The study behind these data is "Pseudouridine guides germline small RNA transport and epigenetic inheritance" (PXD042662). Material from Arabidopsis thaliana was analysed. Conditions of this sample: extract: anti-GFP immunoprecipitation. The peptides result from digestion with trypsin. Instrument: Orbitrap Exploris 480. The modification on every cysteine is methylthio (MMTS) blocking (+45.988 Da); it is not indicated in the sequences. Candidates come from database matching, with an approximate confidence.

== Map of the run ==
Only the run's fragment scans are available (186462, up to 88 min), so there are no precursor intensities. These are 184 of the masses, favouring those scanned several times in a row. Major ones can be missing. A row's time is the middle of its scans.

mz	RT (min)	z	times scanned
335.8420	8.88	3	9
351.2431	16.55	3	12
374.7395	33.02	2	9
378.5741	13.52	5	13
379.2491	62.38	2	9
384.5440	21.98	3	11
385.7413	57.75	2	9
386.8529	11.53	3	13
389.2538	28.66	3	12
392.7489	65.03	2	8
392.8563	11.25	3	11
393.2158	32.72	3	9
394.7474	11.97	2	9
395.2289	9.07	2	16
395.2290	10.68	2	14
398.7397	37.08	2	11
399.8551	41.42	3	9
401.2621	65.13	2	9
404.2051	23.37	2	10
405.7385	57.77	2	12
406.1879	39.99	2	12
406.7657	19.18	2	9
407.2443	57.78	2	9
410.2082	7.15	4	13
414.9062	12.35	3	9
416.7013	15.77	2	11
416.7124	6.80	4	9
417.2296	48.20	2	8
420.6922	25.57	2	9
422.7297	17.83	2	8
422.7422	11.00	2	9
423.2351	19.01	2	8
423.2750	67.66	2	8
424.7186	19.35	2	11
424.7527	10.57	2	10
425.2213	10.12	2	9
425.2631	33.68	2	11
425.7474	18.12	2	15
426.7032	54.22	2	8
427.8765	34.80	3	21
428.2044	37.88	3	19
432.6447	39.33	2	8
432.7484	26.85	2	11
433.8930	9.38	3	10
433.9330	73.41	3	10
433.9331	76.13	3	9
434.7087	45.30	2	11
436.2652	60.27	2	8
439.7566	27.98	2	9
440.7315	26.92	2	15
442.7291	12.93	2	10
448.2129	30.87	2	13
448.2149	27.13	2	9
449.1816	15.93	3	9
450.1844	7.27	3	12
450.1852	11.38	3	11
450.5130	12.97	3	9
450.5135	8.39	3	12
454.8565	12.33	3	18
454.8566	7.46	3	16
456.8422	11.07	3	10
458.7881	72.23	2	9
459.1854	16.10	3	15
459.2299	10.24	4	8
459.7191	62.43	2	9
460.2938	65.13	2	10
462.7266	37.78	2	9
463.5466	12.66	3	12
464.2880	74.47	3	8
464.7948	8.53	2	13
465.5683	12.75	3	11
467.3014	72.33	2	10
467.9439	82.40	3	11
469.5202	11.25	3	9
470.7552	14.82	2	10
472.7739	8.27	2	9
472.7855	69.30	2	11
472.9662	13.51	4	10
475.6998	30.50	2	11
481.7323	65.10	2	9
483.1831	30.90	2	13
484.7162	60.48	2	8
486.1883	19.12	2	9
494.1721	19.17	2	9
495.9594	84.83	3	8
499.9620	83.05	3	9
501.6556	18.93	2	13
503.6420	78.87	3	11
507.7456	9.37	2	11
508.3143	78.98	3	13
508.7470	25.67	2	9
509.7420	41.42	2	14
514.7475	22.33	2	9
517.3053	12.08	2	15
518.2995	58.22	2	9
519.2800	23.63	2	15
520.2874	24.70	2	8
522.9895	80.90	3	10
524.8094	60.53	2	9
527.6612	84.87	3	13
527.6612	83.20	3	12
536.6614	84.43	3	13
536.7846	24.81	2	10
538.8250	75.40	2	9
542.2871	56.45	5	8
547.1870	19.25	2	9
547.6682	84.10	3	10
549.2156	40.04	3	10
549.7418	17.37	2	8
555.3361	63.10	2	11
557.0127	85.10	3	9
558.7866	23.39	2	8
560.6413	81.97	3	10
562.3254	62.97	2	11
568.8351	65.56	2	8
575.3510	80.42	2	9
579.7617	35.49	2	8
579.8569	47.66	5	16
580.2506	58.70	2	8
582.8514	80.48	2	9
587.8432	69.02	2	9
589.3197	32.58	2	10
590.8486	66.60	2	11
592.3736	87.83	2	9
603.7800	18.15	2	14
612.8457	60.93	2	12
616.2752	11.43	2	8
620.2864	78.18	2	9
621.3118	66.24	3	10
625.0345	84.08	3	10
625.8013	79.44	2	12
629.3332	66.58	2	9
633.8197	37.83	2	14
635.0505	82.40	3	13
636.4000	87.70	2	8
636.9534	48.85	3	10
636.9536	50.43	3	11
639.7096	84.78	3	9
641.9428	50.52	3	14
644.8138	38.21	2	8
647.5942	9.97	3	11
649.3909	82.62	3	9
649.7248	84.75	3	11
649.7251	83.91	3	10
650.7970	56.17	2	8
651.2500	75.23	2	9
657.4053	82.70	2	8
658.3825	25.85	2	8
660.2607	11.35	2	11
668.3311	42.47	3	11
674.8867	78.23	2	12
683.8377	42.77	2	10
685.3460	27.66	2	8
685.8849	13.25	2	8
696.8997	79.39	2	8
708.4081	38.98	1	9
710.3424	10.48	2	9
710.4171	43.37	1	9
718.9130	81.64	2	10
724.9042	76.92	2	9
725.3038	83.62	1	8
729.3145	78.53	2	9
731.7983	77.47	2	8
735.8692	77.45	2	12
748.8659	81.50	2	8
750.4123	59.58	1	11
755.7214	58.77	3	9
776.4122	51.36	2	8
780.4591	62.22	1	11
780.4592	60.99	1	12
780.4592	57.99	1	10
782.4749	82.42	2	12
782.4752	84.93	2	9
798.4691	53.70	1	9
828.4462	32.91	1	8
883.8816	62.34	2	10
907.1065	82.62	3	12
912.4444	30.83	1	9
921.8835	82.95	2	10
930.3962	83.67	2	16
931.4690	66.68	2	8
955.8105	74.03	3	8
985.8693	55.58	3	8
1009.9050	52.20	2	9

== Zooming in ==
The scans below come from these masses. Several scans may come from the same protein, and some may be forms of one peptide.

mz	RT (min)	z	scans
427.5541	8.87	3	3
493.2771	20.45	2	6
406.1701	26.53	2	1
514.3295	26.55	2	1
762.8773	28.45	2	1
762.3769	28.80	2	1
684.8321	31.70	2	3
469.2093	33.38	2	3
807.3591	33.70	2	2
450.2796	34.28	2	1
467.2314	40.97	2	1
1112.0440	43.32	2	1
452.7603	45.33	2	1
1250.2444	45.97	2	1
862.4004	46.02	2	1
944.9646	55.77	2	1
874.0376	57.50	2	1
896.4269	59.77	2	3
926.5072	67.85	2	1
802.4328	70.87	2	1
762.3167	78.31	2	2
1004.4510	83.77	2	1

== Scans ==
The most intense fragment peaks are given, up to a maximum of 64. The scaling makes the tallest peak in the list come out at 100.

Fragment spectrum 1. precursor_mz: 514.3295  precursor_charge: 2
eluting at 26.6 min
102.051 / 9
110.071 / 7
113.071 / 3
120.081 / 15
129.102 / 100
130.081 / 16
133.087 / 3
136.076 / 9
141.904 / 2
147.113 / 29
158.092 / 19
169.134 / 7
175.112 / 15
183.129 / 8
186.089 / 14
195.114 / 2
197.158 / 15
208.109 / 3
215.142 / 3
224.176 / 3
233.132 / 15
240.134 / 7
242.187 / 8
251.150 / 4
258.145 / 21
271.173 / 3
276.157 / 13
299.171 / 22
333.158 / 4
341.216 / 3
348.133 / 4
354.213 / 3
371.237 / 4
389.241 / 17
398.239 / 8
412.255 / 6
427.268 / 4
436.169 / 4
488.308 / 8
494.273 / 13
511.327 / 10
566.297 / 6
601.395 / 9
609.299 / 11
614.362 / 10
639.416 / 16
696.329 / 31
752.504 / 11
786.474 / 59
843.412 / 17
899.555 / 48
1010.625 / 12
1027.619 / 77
Peak assignments: 147.113: y1 +K; 276.157: y2 +E; 389.241: y3 +L; 488.308: y4 +V; 601.395: y5 +L; 786.474: y7 +GQ; 899.555: y8 +L; 242.187: b2 +KL; 427.268: b4 +GQ; 639.416: b6 +LV; 752.504: b7 +L; 129.102: y1-H2O; 258.145: y2-H2O; 224.176: b2-H2O; 299.171: int(LGQ); 341.216: int(QLV); 398.239: int(GQLV); 412.255: int(LGQL)
Proposed peptide: KLGQLVLEK
Confidence: 99%
From: Aspartate--tRNA ligase 2, cytoplasmic (IBI1, Q9M084) (or a close relative)

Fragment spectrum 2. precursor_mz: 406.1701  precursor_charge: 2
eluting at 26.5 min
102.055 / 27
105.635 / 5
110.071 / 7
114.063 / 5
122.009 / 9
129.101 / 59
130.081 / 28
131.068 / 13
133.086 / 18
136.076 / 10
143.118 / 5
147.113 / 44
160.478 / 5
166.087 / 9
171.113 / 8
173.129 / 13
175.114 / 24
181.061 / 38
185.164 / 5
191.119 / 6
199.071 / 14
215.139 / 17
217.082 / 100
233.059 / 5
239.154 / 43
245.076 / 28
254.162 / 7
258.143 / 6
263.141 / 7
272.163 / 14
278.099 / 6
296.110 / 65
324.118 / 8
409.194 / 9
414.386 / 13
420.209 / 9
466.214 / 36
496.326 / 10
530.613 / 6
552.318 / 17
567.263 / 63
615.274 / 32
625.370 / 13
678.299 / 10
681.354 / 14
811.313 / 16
Peak assignments: 147.113: y1 +K; 296.110: y2 +C; 409.194: y3 +L; 466.214: y4 +G; 567.263: y5 +T; 245.076: b2 +DE; 129.101: y1-H2O; 278.099: y2-H2O; 678.299: y6-H2O; 217.082: a2; 272.163: int(TGL); 102.055: imm(E)
Proposed peptide: DETGLCK
Confidence: 99%
From: Splicing factor, CC1-like protein (At2g16940, F4ILE1)

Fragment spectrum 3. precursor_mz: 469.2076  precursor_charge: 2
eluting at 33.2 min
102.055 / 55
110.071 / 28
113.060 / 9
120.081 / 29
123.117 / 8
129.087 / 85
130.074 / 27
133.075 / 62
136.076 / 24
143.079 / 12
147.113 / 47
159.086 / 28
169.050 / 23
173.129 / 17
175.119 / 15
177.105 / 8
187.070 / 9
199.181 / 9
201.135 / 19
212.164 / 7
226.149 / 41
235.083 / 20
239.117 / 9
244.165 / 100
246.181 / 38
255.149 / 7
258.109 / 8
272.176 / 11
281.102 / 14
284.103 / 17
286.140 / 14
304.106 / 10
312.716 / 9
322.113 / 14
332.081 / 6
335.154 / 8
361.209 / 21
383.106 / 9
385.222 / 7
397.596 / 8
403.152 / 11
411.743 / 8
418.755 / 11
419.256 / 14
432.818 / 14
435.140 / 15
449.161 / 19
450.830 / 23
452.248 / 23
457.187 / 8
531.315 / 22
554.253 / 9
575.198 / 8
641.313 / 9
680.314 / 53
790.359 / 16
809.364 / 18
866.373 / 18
Peak assignments: 147.113: y1 +K; 246.181: y2 +V; 361.209: y3 +D; 531.315: y5 +GI; 680.314: y6 +C; 809.364: y7 +E; 866.373: y8 +G; 258.109: b3 +AGE; 102.055: imm(E)
Proposed peptide: AGECGIDVK
Confidence: 99%
From: Aspartate--tRNA ligase 2, cytoplasmic (IBI1, Q9M084)

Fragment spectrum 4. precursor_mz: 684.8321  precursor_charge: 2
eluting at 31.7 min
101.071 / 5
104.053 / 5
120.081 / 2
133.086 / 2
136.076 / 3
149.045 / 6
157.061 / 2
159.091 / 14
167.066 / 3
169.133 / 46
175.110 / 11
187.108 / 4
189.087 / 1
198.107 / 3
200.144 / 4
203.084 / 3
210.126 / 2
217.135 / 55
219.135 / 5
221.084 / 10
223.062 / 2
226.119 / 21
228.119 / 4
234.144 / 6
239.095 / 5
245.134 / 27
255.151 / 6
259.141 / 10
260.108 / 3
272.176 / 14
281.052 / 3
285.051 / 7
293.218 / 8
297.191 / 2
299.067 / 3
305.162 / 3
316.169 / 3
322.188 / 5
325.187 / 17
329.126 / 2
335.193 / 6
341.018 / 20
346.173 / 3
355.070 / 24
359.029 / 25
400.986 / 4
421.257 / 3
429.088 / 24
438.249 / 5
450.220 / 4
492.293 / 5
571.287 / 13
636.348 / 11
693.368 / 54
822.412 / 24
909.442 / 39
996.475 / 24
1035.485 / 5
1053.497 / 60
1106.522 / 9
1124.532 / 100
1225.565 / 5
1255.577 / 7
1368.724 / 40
Peak assignments: 322.188: y2 +FR; 421.257: y3 +V; 492.293: y4 +A; 636.348: y6 +GS; 693.368: y7 +G; 822.412: y8 +E; 909.442: y9 +S; 996.475: y10 +S; 1053.497: y11 +G; 1124.532: y12 +A; 1255.577: y13 +M; 245.134: b2 +LM; 316.169: b3 +A; 305.162: y2-NH3; 1035.485: y11-H2O; 1106.522: y12-H2O; 217.135: a2; 203.084: int(MA); 260.108: int(MAG); 104.053: imm(M); 120.081: imm(F)
Proposed peptide: LMAGSSEGGSAVFR
Confidence: 99%
From: Aspartate--tRNA ligase 2, cytoplasmic (IBI1, Q9M084)

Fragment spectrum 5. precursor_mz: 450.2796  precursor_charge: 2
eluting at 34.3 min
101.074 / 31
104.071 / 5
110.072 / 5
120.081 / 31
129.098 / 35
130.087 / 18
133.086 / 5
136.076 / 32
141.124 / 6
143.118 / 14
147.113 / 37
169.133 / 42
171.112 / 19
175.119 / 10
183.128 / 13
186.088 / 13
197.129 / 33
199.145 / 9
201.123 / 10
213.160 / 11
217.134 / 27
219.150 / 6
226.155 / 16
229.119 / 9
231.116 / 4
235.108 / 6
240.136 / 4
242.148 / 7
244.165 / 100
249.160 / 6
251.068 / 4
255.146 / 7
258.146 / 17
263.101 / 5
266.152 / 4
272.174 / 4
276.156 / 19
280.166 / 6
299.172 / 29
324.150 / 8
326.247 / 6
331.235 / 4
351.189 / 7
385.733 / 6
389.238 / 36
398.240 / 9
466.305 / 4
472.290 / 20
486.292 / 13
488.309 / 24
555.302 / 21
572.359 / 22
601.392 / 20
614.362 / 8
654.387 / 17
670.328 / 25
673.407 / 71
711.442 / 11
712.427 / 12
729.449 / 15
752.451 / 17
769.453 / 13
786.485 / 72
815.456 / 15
Relative to scan 1, the neutral mass is about 128.10 Da lighter. The peaks in common include scan 1's y1, y2, y3, y4 and y5. Shifted by that mass: scan 1's b4 to 299.172 (b3 here).
Peak assignments: 147.113: y1 +K; 276.156: y2 +E; 389.238: y3 +L; 488.309: y4 +V; 601.392: y5 +L; 729.449: y6 +Q; 171.112: b2 +LG; 299.172: b3 +Q; 130.087: y1-NH3; 258.146: y2-H2O; 711.442: y6-H2O; 712.427: y6-NH3; 769.453: y7-NH3; 143.118: a2; 398.240: int(GQLV)
Proposed peptide: LGQLVLEK
Confidence: 99%
From: Aspartate--tRNA ligase 2, cytoplasmic (IBI1, Q9M084) (or a close relative)

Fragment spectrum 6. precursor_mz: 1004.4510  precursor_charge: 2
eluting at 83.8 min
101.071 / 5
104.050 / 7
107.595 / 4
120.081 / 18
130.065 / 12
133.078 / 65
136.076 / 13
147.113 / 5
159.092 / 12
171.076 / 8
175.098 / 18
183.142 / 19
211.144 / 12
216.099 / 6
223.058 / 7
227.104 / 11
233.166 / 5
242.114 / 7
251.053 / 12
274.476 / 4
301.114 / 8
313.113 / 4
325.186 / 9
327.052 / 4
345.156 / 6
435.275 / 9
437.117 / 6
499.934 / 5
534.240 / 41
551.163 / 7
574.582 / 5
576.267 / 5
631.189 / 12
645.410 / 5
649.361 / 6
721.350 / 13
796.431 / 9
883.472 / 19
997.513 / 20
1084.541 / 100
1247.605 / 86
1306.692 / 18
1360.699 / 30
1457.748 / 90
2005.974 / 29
Peak assignments: 435.275: y3 +FIR; 649.361: y5 +DV; 796.431: y6 +F; 883.472: y7 +S; 997.513: y8 +N; 1084.541: y9 +S; 1247.605: y10 +Y; 1360.699: y11 +L; 1457.748: y12 +P; 251.053: b2 +TC; 437.117: b4 +AD; 551.163: b5 +N; 631.189: b6-NH3; 223.058: a2; 211.144: int(PL); 301.114: int(ADN); 325.186: int(NPL); 120.081: imm(F); 136.076: imm(Y)
Proposed peptide: TCADNPLYSNSFDVFIR
Confidence: 99%
From: Aspartate--tRNA ligase 2, cytoplasmic (IBI1, Q9M084)

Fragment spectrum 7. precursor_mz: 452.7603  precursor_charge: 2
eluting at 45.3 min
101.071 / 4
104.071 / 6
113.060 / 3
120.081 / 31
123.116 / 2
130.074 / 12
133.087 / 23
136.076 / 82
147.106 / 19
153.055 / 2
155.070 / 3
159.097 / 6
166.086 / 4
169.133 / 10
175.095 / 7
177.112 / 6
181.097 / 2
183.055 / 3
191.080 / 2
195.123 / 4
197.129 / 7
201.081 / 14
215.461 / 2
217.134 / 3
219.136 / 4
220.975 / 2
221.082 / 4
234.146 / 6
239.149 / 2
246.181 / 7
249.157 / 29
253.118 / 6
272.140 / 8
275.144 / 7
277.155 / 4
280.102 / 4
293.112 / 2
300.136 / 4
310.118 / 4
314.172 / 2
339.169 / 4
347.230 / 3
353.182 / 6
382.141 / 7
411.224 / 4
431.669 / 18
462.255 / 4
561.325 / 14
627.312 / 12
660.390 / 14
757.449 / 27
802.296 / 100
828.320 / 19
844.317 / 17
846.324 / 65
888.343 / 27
Peak assignments: 234.146: y2 +SK; 347.230: y3 +L; 462.255: y4 +D; 561.325: y5 +V; 660.390: y6 +V; 757.449: y7 +P; 217.134: a2; 120.081: imm(F)
Proposed peptide: FPVVDLSK
Confidence: 90%
From: 1-aminocyclopropane-1-carboxylate oxidase 2 (ACO2, Q41931)

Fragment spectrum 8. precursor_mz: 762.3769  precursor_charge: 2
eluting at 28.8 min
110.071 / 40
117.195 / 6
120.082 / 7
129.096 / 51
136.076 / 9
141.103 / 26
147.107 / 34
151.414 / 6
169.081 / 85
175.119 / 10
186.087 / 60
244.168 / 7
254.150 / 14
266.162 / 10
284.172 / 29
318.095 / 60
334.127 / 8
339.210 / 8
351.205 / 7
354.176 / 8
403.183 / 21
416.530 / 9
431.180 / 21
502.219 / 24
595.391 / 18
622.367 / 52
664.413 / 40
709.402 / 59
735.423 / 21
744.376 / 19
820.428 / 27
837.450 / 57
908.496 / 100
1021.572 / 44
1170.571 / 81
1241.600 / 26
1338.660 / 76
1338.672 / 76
Peak assignments: 284.172: y2 +HK; 622.367: y5 +PQL; 709.402: y6 +S; 837.450: y7 +Q; 908.496: y8 +A; 1021.572: y9 +L; 1170.571: y10 +C; 1241.600: y11 +A; 1338.672: y12 +P; 186.087: b2 +GQ; 354.176: b4 +PA; 266.162: y2-H2O; 820.428: y7-NH3; 318.095: int(PAC); 334.127: int(ACL); 431.180: int(PACL); 110.071: imm(H)
Proposed peptide: GQPACLAQSPQLHK
Confidence: 99%
From: Aspartate--tRNA ligase 2, cytoplasmic (IBI1, Q9M084) (or a close relative)

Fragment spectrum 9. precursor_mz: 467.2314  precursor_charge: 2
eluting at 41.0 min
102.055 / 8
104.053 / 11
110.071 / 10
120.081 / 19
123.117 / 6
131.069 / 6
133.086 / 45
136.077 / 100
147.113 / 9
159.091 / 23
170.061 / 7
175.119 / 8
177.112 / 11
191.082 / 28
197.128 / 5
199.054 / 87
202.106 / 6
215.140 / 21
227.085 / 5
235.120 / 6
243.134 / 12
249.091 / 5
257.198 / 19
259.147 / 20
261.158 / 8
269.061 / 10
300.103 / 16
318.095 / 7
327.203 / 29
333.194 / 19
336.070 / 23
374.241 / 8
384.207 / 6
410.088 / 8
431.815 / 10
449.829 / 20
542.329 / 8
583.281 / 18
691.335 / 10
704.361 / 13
Peak assignments: 147.113: y1 +K; 261.158: y2 +N; 374.241: y3 +I; 542.329: y5 +PA; 691.335: y6 +C; 243.134: b2 +LE; 215.140: a2; 102.055: imm(E)
Proposed peptide: LECPAINK
Confidence: 90%
From: Heat shock 70 kDa protein 6, chloroplastic (HSP70-6, Q9STW6)

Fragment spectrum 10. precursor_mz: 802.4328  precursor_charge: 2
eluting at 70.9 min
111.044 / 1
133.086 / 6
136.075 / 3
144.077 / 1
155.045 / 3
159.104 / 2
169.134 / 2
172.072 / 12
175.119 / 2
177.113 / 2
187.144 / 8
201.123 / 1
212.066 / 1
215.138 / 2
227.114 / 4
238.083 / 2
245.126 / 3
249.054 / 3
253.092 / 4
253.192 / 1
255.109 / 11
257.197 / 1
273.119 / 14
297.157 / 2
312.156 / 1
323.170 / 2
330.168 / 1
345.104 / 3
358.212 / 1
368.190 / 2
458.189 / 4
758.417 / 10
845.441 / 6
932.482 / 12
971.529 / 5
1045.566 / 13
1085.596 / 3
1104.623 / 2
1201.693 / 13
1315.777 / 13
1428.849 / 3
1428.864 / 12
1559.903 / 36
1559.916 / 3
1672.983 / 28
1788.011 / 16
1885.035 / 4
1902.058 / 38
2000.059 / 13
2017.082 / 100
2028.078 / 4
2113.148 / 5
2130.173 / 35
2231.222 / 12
Peak assignments: 175.119: y1 +R; 845.441: y7; 932.482: y8 +S; 1045.566: y9 +L; 245.126: b2 +FP; 758.417: b7; 227.114: b2-H2O
Proposed peptide: FPVVDLSKLNGEER as its M+1 isotope
Confidence: 50%
From: 1-aminocyclopropane-1-carboxylate oxidase 2 (ACO2, Q41931), if the peptide is right

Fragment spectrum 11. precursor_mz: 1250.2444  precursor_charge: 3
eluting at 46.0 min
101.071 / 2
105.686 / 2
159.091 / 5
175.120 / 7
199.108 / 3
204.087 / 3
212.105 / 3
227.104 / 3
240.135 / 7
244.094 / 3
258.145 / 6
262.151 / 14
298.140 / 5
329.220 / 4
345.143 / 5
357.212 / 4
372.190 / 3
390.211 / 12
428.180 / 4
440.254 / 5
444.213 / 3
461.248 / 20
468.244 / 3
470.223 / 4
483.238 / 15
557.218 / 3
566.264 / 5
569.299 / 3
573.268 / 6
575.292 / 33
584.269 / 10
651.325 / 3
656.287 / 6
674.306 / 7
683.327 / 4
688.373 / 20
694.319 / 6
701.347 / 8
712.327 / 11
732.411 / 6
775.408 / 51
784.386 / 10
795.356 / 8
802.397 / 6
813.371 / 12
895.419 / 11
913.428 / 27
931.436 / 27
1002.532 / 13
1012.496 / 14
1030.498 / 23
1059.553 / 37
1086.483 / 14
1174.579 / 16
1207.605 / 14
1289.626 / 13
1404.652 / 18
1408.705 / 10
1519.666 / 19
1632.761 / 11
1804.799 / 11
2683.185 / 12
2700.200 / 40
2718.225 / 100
Peak assignments: 175.120: y1 +R; 262.151: y2 +S; 390.211: y3 +Q; 461.248: y4 +A; 575.292: y5 +N; 688.373: y6 +L; 775.408: y7 +S; 1002.532: y10 +GGL; 1059.553: y11 +G; 1174.579: y12 +D; 1289.626: y13 +D; 1404.652: y14 +D; 1519.666: y15 +D; 1632.761: y16 +L; 1804.799: y18 +GD; 2718.225: y27; 258.145: b3 +VSA; 357.212: b4 +V; 701.347: b7 +TDQ; 802.397: b8 +T; 931.436: b9 +E; 1030.498: b10 +V; 694.319: y14-NH3^2; 2700.200: y27-H2O; 240.135: b3-H2O; 440.254: b5-H2O; 683.327: b7-H2O; 784.386: b8-H2O; 913.428: b9-H2O; 1012.496: b10-H2O; 329.220: a4; 199.108: int(PE-CO); 227.104: int(PE); 244.094: int(DQ); 298.140: int(PEA); 345.143: int(TDQ); 444.213: int(VTDQ); 584.269: int(PEAGQT); 101.071: imm(Q)
Proposed peptide: VSAVTDQTEVPEAGQTQTTGDLDDDDGGGLSLNAQSR as its M+1 isotope
Confidence: 99%
From: Splicing factor, CC1-like protein (At2g16940, F4ILE1)

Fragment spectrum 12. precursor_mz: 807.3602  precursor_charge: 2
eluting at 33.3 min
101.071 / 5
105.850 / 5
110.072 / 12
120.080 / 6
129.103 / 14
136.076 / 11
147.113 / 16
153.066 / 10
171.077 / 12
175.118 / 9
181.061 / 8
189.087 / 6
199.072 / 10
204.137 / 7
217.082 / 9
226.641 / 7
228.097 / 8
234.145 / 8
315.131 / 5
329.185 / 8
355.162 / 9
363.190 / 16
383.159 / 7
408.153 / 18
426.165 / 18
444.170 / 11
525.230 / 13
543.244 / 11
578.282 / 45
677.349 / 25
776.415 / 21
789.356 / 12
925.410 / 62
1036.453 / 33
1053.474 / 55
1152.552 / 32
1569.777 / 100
Peak assignments: 147.113: y1 +K; 363.190: y3 +SE; 578.282: y5 +SQ; 677.349: y6 +V; 776.415: y7 +V; 925.410: y8 +C; 1053.474: y9 +Q; 1152.552: y10 +V; 217.082: b2 +ES; 1036.453: b10; 129.103: y1-H2O; 199.072: b2-H2O; 444.170: b5-H2O; 543.244: b6-H2O; 189.087: a2; 329.185: int(TVQ); 101.071: imm(Q)
Proposed peptide: ESGSTVQCVVSQSEK
Confidence: 99%
From: Aspartate--tRNA ligase 2, cytoplasmic (IBI1, Q9M084)

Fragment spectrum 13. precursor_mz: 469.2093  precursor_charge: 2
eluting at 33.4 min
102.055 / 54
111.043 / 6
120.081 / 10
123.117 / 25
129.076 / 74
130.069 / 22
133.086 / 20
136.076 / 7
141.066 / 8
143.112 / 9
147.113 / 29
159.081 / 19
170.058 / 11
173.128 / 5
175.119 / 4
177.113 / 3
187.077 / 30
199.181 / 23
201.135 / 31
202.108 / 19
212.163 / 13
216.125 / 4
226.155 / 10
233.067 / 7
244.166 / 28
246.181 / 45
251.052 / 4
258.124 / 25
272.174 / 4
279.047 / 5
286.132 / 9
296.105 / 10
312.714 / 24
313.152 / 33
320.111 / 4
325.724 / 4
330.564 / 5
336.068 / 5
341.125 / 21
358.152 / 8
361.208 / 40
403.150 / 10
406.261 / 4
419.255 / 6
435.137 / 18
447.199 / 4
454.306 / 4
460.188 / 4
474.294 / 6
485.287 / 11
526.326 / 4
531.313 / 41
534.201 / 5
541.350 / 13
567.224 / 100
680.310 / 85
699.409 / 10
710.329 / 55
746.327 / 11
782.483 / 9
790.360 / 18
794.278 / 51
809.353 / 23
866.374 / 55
Same precursor as scan 3 and at about the same time. The peaks in common include scan 3's y1, y2, y3, y5, y6, y7 and y8.
Peak assignments: 147.113: y1 +K; 246.181: y2 +V; 361.208: y3 +D; 474.294: y4 +I; 531.313: y5 +G; 680.310: y6 +C; 809.353: y7 +E; 866.374: y8 +G; 320.111: int(CGI); 336.068: int(GEC); 435.137: int(CGID); 102.055: imm(E)
Proposed peptide: AGECGIDVK
Confidence: 99%
From: Aspartate--tRNA ligase 2, cytoplasmic (IBI1, Q9M084)

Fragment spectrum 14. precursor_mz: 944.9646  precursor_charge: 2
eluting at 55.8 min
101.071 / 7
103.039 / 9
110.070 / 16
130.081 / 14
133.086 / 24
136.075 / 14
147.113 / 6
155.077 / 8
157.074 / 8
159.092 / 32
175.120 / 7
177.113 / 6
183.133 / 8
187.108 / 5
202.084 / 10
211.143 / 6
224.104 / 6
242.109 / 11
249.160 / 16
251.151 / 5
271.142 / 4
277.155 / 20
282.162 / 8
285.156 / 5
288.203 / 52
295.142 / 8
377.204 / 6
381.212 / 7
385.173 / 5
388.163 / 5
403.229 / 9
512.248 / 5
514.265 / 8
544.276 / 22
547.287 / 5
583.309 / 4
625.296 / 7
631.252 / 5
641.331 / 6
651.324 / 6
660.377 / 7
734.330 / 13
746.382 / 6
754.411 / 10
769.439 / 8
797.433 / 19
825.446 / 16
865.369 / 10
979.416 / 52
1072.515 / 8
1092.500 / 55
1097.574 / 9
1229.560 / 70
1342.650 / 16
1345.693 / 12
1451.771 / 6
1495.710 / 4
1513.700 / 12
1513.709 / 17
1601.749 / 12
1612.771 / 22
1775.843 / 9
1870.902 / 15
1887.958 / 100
Peak assignments: 175.120: y1 +R; 288.203: y2 +L; 403.229: y3 +D; 734.330: y6 +SED; 865.369: y7 +M; 979.416: y8 +N; 1092.500: y9 +I; 1229.560: y10 +H; 1342.650: y11 +L; 1513.709: y13 +GN; 1612.771: y14 +V; 1775.843: y15 +Y; 277.155: b2 +LY; 547.287: b5 +VGN; 660.377: b6 +L; 797.433: b7 +H; 1601.749: b14; 1495.710: y13-H2O; 249.160: a2; 769.439: a7; 251.151: int(LH); 271.142: int(VGN); 285.156: int(GNL); 110.070: imm(H); 136.075: imm(Y)
Proposed peptide: LYVGNLHINMSEDDLR
Confidence: 99%
From: Splicing factor, CC1-like protein (At2g16940, F4ILE1)

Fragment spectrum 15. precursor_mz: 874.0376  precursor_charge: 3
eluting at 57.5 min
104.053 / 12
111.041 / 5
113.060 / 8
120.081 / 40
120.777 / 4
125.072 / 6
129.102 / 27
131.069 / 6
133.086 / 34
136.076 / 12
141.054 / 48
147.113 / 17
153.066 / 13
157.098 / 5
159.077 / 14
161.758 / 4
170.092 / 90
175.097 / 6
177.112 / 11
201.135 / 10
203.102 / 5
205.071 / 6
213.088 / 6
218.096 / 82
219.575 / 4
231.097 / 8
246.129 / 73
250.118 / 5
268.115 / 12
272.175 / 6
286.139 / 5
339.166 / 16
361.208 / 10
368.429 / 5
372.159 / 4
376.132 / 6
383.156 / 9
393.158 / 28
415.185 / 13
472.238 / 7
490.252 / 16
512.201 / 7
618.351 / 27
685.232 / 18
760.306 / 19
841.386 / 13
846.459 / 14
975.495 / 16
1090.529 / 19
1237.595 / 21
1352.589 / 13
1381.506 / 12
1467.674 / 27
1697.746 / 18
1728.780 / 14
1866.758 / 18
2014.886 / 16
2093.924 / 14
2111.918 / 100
Peak assignments: 147.113: y1 +K; 361.208: y3 +DV; 490.252: y4 +E; 618.351: y5 +K; 846.459: y7 +DI; 975.495: y8 +E; 1090.529: y9 +D; 1237.595: y10 +F; 1697.746: y14; 2014.886: y17 +STE; 2111.918: y18 +P; 393.158: b3 +NMF; 129.102: y1-H2O; 472.238: y4-H2O; 2093.924: y18-H2O; 376.132: b3-NH3; 218.096: a2; 203.102: int(TE-CO); 213.088: int(DP); 231.097: int(TE); 286.139: int(PST); 415.185: int(PSTE); 104.053: imm(M); 120.081: imm(F)
Proposed peptide: NMFDPSTETEDDFDEDIKEDVK as its M+1 isotope
Confidence: 99%
From: Splicing factor, CC1-like protein (At2g16940, F4ILE1)

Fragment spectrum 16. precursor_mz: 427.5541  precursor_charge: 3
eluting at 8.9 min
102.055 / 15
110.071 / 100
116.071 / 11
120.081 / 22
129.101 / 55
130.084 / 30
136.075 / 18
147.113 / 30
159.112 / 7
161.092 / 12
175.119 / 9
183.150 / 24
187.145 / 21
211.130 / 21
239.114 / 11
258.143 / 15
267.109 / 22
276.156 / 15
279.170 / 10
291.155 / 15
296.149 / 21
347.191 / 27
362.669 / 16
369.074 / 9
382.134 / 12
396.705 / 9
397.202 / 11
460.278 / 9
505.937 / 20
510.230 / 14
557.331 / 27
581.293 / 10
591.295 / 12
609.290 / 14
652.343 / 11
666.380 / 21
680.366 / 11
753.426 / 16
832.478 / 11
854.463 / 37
Peak assignments: 147.113: y1 +K; 276.156: y2 +E; 347.191: y3 +A; 460.278: y4 +L; 557.331: y5 +P; 279.170: y5^2; 267.109: b2 +HE; 382.134: b3 +D; 510.230: b4 +K; 609.290: b5 +V; 362.669: b6^2 +D; 129.101: y1-H2O; 258.143: y2-H2O; 753.426: y7-H2O; 591.295: b5-H2O; 296.149: b5-H2O^2; 239.114: a2; 102.055: imm(E); 110.071: imm(H)
Proposed peptide: HEDKVDPLAEK
Confidence: 99%
From: Reticulon-like protein B5 (RTNLB5, O82352)

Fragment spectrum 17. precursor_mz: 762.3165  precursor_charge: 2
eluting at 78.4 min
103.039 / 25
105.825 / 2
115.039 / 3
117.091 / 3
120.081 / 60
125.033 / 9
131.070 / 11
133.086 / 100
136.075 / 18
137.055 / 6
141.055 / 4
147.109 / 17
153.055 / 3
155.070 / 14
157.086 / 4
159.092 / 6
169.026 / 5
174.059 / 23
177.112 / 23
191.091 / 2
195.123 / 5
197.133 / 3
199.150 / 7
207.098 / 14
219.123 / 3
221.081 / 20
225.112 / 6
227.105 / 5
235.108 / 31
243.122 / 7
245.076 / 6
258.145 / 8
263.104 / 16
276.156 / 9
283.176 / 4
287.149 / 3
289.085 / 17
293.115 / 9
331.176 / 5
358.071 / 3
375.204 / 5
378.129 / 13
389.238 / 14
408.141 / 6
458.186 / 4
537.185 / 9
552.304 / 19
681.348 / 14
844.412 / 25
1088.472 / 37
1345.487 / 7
Peak assignments: 276.156: y2 +EK; 389.238: y3 +L; 552.304: y4 +Y; 681.348: y5 +E; 844.412: y6 +Y; 1088.472: y8 +DE; 174.059: b1 +[Acetyl]-M; 289.085: b2 +D; 258.145: y2-H2O; 378.129: int(DFD); 408.141: int(DEY); 537.185: int(DEYE); 120.081: imm(F); 136.075: imm(Y)
Proposed peptide: [Acetyl]-MDFDEYEYLEK
Confidence: 99%
From: Splicing factor, CC1-like protein (At2g16940, F4ILE1)

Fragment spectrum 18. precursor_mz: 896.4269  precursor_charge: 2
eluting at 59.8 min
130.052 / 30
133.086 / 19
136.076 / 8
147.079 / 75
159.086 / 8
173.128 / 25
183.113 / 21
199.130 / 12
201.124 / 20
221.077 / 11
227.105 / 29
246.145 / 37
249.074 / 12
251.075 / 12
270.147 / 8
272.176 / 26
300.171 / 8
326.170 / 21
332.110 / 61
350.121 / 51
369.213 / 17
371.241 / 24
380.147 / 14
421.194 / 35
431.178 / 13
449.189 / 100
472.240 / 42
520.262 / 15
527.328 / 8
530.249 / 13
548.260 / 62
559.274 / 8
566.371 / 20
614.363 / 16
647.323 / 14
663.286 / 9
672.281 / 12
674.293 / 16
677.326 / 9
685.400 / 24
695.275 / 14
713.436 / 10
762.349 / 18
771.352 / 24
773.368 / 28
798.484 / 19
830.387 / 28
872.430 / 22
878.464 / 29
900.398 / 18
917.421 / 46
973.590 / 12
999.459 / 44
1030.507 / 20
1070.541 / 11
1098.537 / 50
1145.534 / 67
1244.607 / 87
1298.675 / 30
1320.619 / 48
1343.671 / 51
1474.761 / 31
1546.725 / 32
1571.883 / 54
Peak assignments: 147.079: y1 +Q; 246.145: y2 +V; 472.240: y4 +PE; 830.387: y7 +KDD; 917.421: y8 +S; 1030.507: y9 +I; 1145.534: y10 +D; 1244.607: y11 +V; 1343.671: y12 +V; 201.124: b2 +VT; 350.121: b3 +C; 449.189: b4 +V; 548.260: b5 +V; 647.323: b6 +V; 762.349: b7 +D; 1320.619: b12; 1546.725: b14 +PE; 130.052: y1-NH3; 900.398: y8-NH3; 183.113: b2-H2O; 332.110: b3-H2O; 431.178: b4-H2O; 530.249: b5-H2O; 173.128: a2; 421.194: a4; 520.262: a5; 221.077: int(CV-CO); 227.105: int(PE); 249.074: int(CV); 326.170: int(PEV)
Proposed peptide: VTCVVVDISKDDPEVQ
Confidence: 99%

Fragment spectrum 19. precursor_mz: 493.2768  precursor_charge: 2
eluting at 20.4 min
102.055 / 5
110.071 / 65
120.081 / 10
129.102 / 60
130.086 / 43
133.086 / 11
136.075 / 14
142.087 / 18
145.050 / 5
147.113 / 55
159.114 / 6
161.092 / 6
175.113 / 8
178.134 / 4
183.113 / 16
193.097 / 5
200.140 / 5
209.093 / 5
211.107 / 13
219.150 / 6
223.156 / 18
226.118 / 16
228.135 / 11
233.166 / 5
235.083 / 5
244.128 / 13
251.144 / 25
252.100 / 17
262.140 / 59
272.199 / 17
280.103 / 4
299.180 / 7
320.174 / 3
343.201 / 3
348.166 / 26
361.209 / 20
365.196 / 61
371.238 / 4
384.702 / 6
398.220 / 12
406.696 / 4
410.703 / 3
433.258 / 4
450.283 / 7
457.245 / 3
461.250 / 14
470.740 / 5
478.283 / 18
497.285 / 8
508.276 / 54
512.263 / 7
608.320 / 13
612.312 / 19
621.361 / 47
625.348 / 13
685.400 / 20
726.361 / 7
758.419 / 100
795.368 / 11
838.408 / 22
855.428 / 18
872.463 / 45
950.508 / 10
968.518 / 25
Peak assignments: 147.113: y1 +K; 262.140: y2 +D; 361.209: y3 +V; 508.276: y4 +F; 621.361: y5 +I; 758.419: y6 +H; 872.463: y7 +N; 228.135: b2 +LN; 365.196: b3 +H; 478.283: b4 +I; 625.348: b5 +F; 129.102: y1-H2O; 130.086: y1-NH3; 244.128: y2-H2O; 343.201: y3-H2O; 855.428: y7-NH3; 211.107: b2-NH3; 348.166: b3-NH3; 461.250: b4-NH3; 608.320: b5-NH3; 200.140: a2; 450.283: a4; 398.220: int(HIF); 497.285: int(HIFV); 512.263: int(NHIF); 110.071: imm(H); 120.081: imm(F)
Proposed peptide: LNHIFVDK
Confidence: 99%
From: Splicing factor, CC1-like protein (At2g16940, F4ILE1)

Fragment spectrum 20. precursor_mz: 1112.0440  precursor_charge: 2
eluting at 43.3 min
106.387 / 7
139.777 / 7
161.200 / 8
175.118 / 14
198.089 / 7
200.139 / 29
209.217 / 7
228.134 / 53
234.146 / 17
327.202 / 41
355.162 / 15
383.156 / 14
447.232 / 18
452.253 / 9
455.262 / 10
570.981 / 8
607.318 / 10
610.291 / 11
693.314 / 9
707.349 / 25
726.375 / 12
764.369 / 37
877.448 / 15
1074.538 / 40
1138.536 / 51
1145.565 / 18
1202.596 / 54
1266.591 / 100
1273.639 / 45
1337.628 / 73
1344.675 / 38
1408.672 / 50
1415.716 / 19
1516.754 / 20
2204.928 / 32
Peak assignments: 175.118: y1 +R; 447.232: y5; 610.291: y6 +Y; 707.349: y7 +P; 764.369: y8 +G; 877.448: y9 +L; 1138.536: y12 +GGM[Oxidation]; 1266.591: y14 +GA; 1337.628: y15 +A; 1408.672: y16 +A; 228.134: b2 +NL; 327.202: b3 +V; 455.262: b4 +Q; 1516.754: b17; 1074.538: y12-CH4SO; 1145.565: y13-CH4SO; 1202.596: y14-CH4SO; 1344.675: y16-CH4SO; 726.375: b7-H2O; 200.139: a2
Proposed peptide: NLVQSTTAAAGAGGM[Oxidation]LGPYSGGAR
Confidence: 99%
From: Splicing factor, CC1-like protein (At2g16940, F4ILE1)

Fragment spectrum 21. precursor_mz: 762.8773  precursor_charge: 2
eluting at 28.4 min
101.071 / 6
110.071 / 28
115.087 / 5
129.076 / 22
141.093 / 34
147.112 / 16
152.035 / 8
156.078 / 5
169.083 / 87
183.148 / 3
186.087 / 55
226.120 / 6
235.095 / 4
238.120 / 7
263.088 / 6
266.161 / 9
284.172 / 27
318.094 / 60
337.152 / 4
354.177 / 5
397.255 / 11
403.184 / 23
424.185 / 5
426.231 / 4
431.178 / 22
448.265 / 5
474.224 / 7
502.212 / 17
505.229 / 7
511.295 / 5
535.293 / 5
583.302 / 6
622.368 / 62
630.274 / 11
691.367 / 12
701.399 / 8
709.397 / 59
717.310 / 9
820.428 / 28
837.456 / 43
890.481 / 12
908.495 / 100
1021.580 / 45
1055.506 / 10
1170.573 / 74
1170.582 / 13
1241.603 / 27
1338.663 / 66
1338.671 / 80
Peak assignments: 147.112: y1 +K; 284.172: y2 +H; 397.255: y3 +L; 622.368: y5 +PQ; 709.397: y6 +S; 837.456: y7 +Q; 908.495: y8 +A; 1021.580: y9 +L; 511.295: y9^2; 1170.573: y10 +C; 1241.603: y11 +A; 1338.663: y12 +P; 186.087: b2 +GQ; 354.177: b4 +PA; 266.161: y2-H2O; 820.428: y7-NH3; 890.481: y8-H2O; 337.152: b4-NH3; 226.120: int(QP); 263.088: int(CL); 318.094: int(PAC); 426.231: int(SPQL); 431.178: int(PACL); 502.212: int(PACLA); 630.274: int(PACLAQ); 101.071: imm(Q); 110.071: imm(H)
Proposed peptide: GQPACLAQSPQLHK as its M+1 isotope
Confidence: 99%
From: Aspartate--tRNA ligase 2, cytoplasmic (IBI1, Q9M084) (or a close relative)

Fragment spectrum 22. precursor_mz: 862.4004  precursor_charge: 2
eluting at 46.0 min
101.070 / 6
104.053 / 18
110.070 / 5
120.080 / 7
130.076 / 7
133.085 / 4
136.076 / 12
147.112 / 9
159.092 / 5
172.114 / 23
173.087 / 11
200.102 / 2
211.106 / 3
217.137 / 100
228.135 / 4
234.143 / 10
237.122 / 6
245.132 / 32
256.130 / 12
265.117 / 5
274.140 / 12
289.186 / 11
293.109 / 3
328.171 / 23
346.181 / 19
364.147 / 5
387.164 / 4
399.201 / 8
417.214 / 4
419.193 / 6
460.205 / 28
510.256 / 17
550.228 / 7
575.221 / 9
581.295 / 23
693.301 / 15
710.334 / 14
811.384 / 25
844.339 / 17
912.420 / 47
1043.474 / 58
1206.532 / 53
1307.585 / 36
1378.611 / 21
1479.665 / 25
Peak assignments: 147.112: y1 +K; 510.256: y4 +YEA; 581.295: y5 +A; 710.334: y6 +E; 811.384: y7 +T; 912.420: y8 +T; 1043.474: y9 +M; 1206.532: y10 +Y; 1307.585: y11 +T; 1378.611: y12 +A; 1479.665: y13 +T; 245.132: b2 +MI; 346.181: b3 +T; 417.214: b4 +A; 693.301: y6-NH3; 328.171: b3-H2O; 399.201: b4-H2O; 217.137: a2; 237.122: int(TY-CO); 256.130: int(TAT-H2O); 265.117: int(TY); 274.140: int(TAT); 364.147: int(EAY); 104.053: imm(M); 136.076: imm(Y)
Proposed peptide: MITATYMTTEAYEAK
Confidence: 99%
From: Splicing factor, CC1-like protein (At2g16940, F4ILE1)

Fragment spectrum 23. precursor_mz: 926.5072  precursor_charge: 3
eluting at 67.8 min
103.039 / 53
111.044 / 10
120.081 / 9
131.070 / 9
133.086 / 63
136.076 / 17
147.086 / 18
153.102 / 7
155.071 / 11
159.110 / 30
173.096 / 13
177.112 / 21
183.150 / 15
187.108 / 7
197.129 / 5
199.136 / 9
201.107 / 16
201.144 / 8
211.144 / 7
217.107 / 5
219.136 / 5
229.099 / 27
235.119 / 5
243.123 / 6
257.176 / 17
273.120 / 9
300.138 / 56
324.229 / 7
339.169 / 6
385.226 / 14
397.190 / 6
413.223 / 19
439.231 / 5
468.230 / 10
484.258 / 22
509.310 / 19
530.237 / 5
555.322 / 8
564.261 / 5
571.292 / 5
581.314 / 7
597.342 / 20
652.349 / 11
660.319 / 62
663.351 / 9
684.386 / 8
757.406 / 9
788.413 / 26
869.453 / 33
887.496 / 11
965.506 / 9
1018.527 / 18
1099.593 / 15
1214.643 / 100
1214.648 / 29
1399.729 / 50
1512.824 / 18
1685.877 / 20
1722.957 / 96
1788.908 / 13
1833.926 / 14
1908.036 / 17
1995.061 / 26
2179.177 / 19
Peak assignments: 660.319: y6; 788.413: y7 +K; 887.496: y8 +V; 1018.527: y9 +M; 1214.643: y11 +PV; 1399.729: y13 +GQ; 1512.824: y14 +L; 1722.957: y16 +PL; 1908.036: y18 +GQ; 1995.061: y19 +S; 2179.177: y21 +AL; 187.108: b2 +SV; 1099.593: y10-H2O; 663.351: y12-NH3^2; 397.190: b4-H2O; 468.230: b5-H2O; 581.314: b6-H2O; 652.349: b7-H2O; 183.150: int(PL-CO); 197.129: int(VP); 201.107: int(PM-CO); 211.144: int(PL); 229.099: int(PM); 273.120: int(SGQ); 300.138: int(PMA); 324.229: int(PLL); 413.223: int(PMAI); 484.258: int(PMAIA); 509.310: int(PLLGQ); 597.342: int(PMAIAL)
Proposed peptide: SVPMAIALSGQPLLGQPVMVKPSEAEK
Confidence: 90%
From: Splicing factor, CC1-like protein (At2g16940, F4ILE1)

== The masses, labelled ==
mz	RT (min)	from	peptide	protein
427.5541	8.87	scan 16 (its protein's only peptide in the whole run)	HEDKVDPLAEK	RTNLB5 (rests on one peptide)
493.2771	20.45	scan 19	LNHIFVDK	Splicing factor, CC1-like protein (F4ILE1)
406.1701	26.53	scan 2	DETGLCK	Splicing factor, CC1-like protein (F4ILE1)
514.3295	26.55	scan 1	KLGQLVLEK	IBI1 (or a close relative)
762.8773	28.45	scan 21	GQPACLAQSPQLHK as its M+1 isotope	IBI1 (or a close relative)
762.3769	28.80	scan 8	GQPACLAQSPQLHK	IBI1 (or a close relative)
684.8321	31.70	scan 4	LMAGSSEGGSAVFR	IBI1
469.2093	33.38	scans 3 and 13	AGECGIDVK	IBI1
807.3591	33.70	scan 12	ESGSTVQCVVSQSEK	IBI1
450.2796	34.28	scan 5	LGQLVLEK	IBI1 (or a close relative)
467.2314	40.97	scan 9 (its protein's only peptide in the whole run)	LECPAINK	HSP70-6 (rests on one peptide)
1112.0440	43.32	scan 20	NLVQSTTAAAGAGGM[Oxidation]LGPYSGGAR	Splicing factor, CC1-like protein (F4ILE1)
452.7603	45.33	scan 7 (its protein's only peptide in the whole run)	FPVVDLSK	ACO2 (rests on one peptide)
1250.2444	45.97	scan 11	VSAVTDQTEVPEAGQTQTTGDLDDDDGGGLSLNAQSR as its M+1 isotope	Splicing factor, CC1-like protein (F4ILE1)
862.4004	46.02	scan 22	MITATYMTTEAYEAK	Splicing factor, CC1-like protein (F4ILE1)
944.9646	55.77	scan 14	LYVGNLHINMSEDDLR	Splicing factor, CC1-like protein (F4ILE1)
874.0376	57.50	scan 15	NMFDPSTETEDDFDEDIKEDVK as its M+1 isotope	Splicing factor, CC1-like protein (F4ILE1)
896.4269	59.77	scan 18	VTCVVVDISKDDPEVQ	-
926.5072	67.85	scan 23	SVPMAIALSGQPLLGQPVMVKPSEAEK	Splicing factor, CC1-like protein (F4ILE1)
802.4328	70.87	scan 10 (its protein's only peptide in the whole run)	FPVVDLSKLNGEER as its M+1 isotope (only a guess)	ACO2, if the peptide is right (rests on one peptide)
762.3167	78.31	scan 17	[Acetyl]-MDFDEYEYLEK	Splicing factor, CC1-like protein (F4ILE1)
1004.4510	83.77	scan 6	TCADNPLYSNSFDVFIR	IBI1

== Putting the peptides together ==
- Scans 1, 3, 4, 5, 6, 8, 12, 13 and 21: 7 peptides of Aspartate--tRNA ligase 2, cytoplasmic (IBI1, Q9M084). These scans cover residues 133-147, 280-293, 298-311, 432-440, 462-478 and 499-507 of its 558 residues. 3 of the peptides could also come from a close relative.
- Scans 2, 11, 14, 15, 17, 19, 20, 22 and 23: 9 peptides of Splicing factor, CC1-like protein (At2g16940, F4ILE1). These scans cover residues 1-11, 284-334, 336-351, 368-374, 406-442, 520-541, 550-557 and 589-603 of its 610 residues.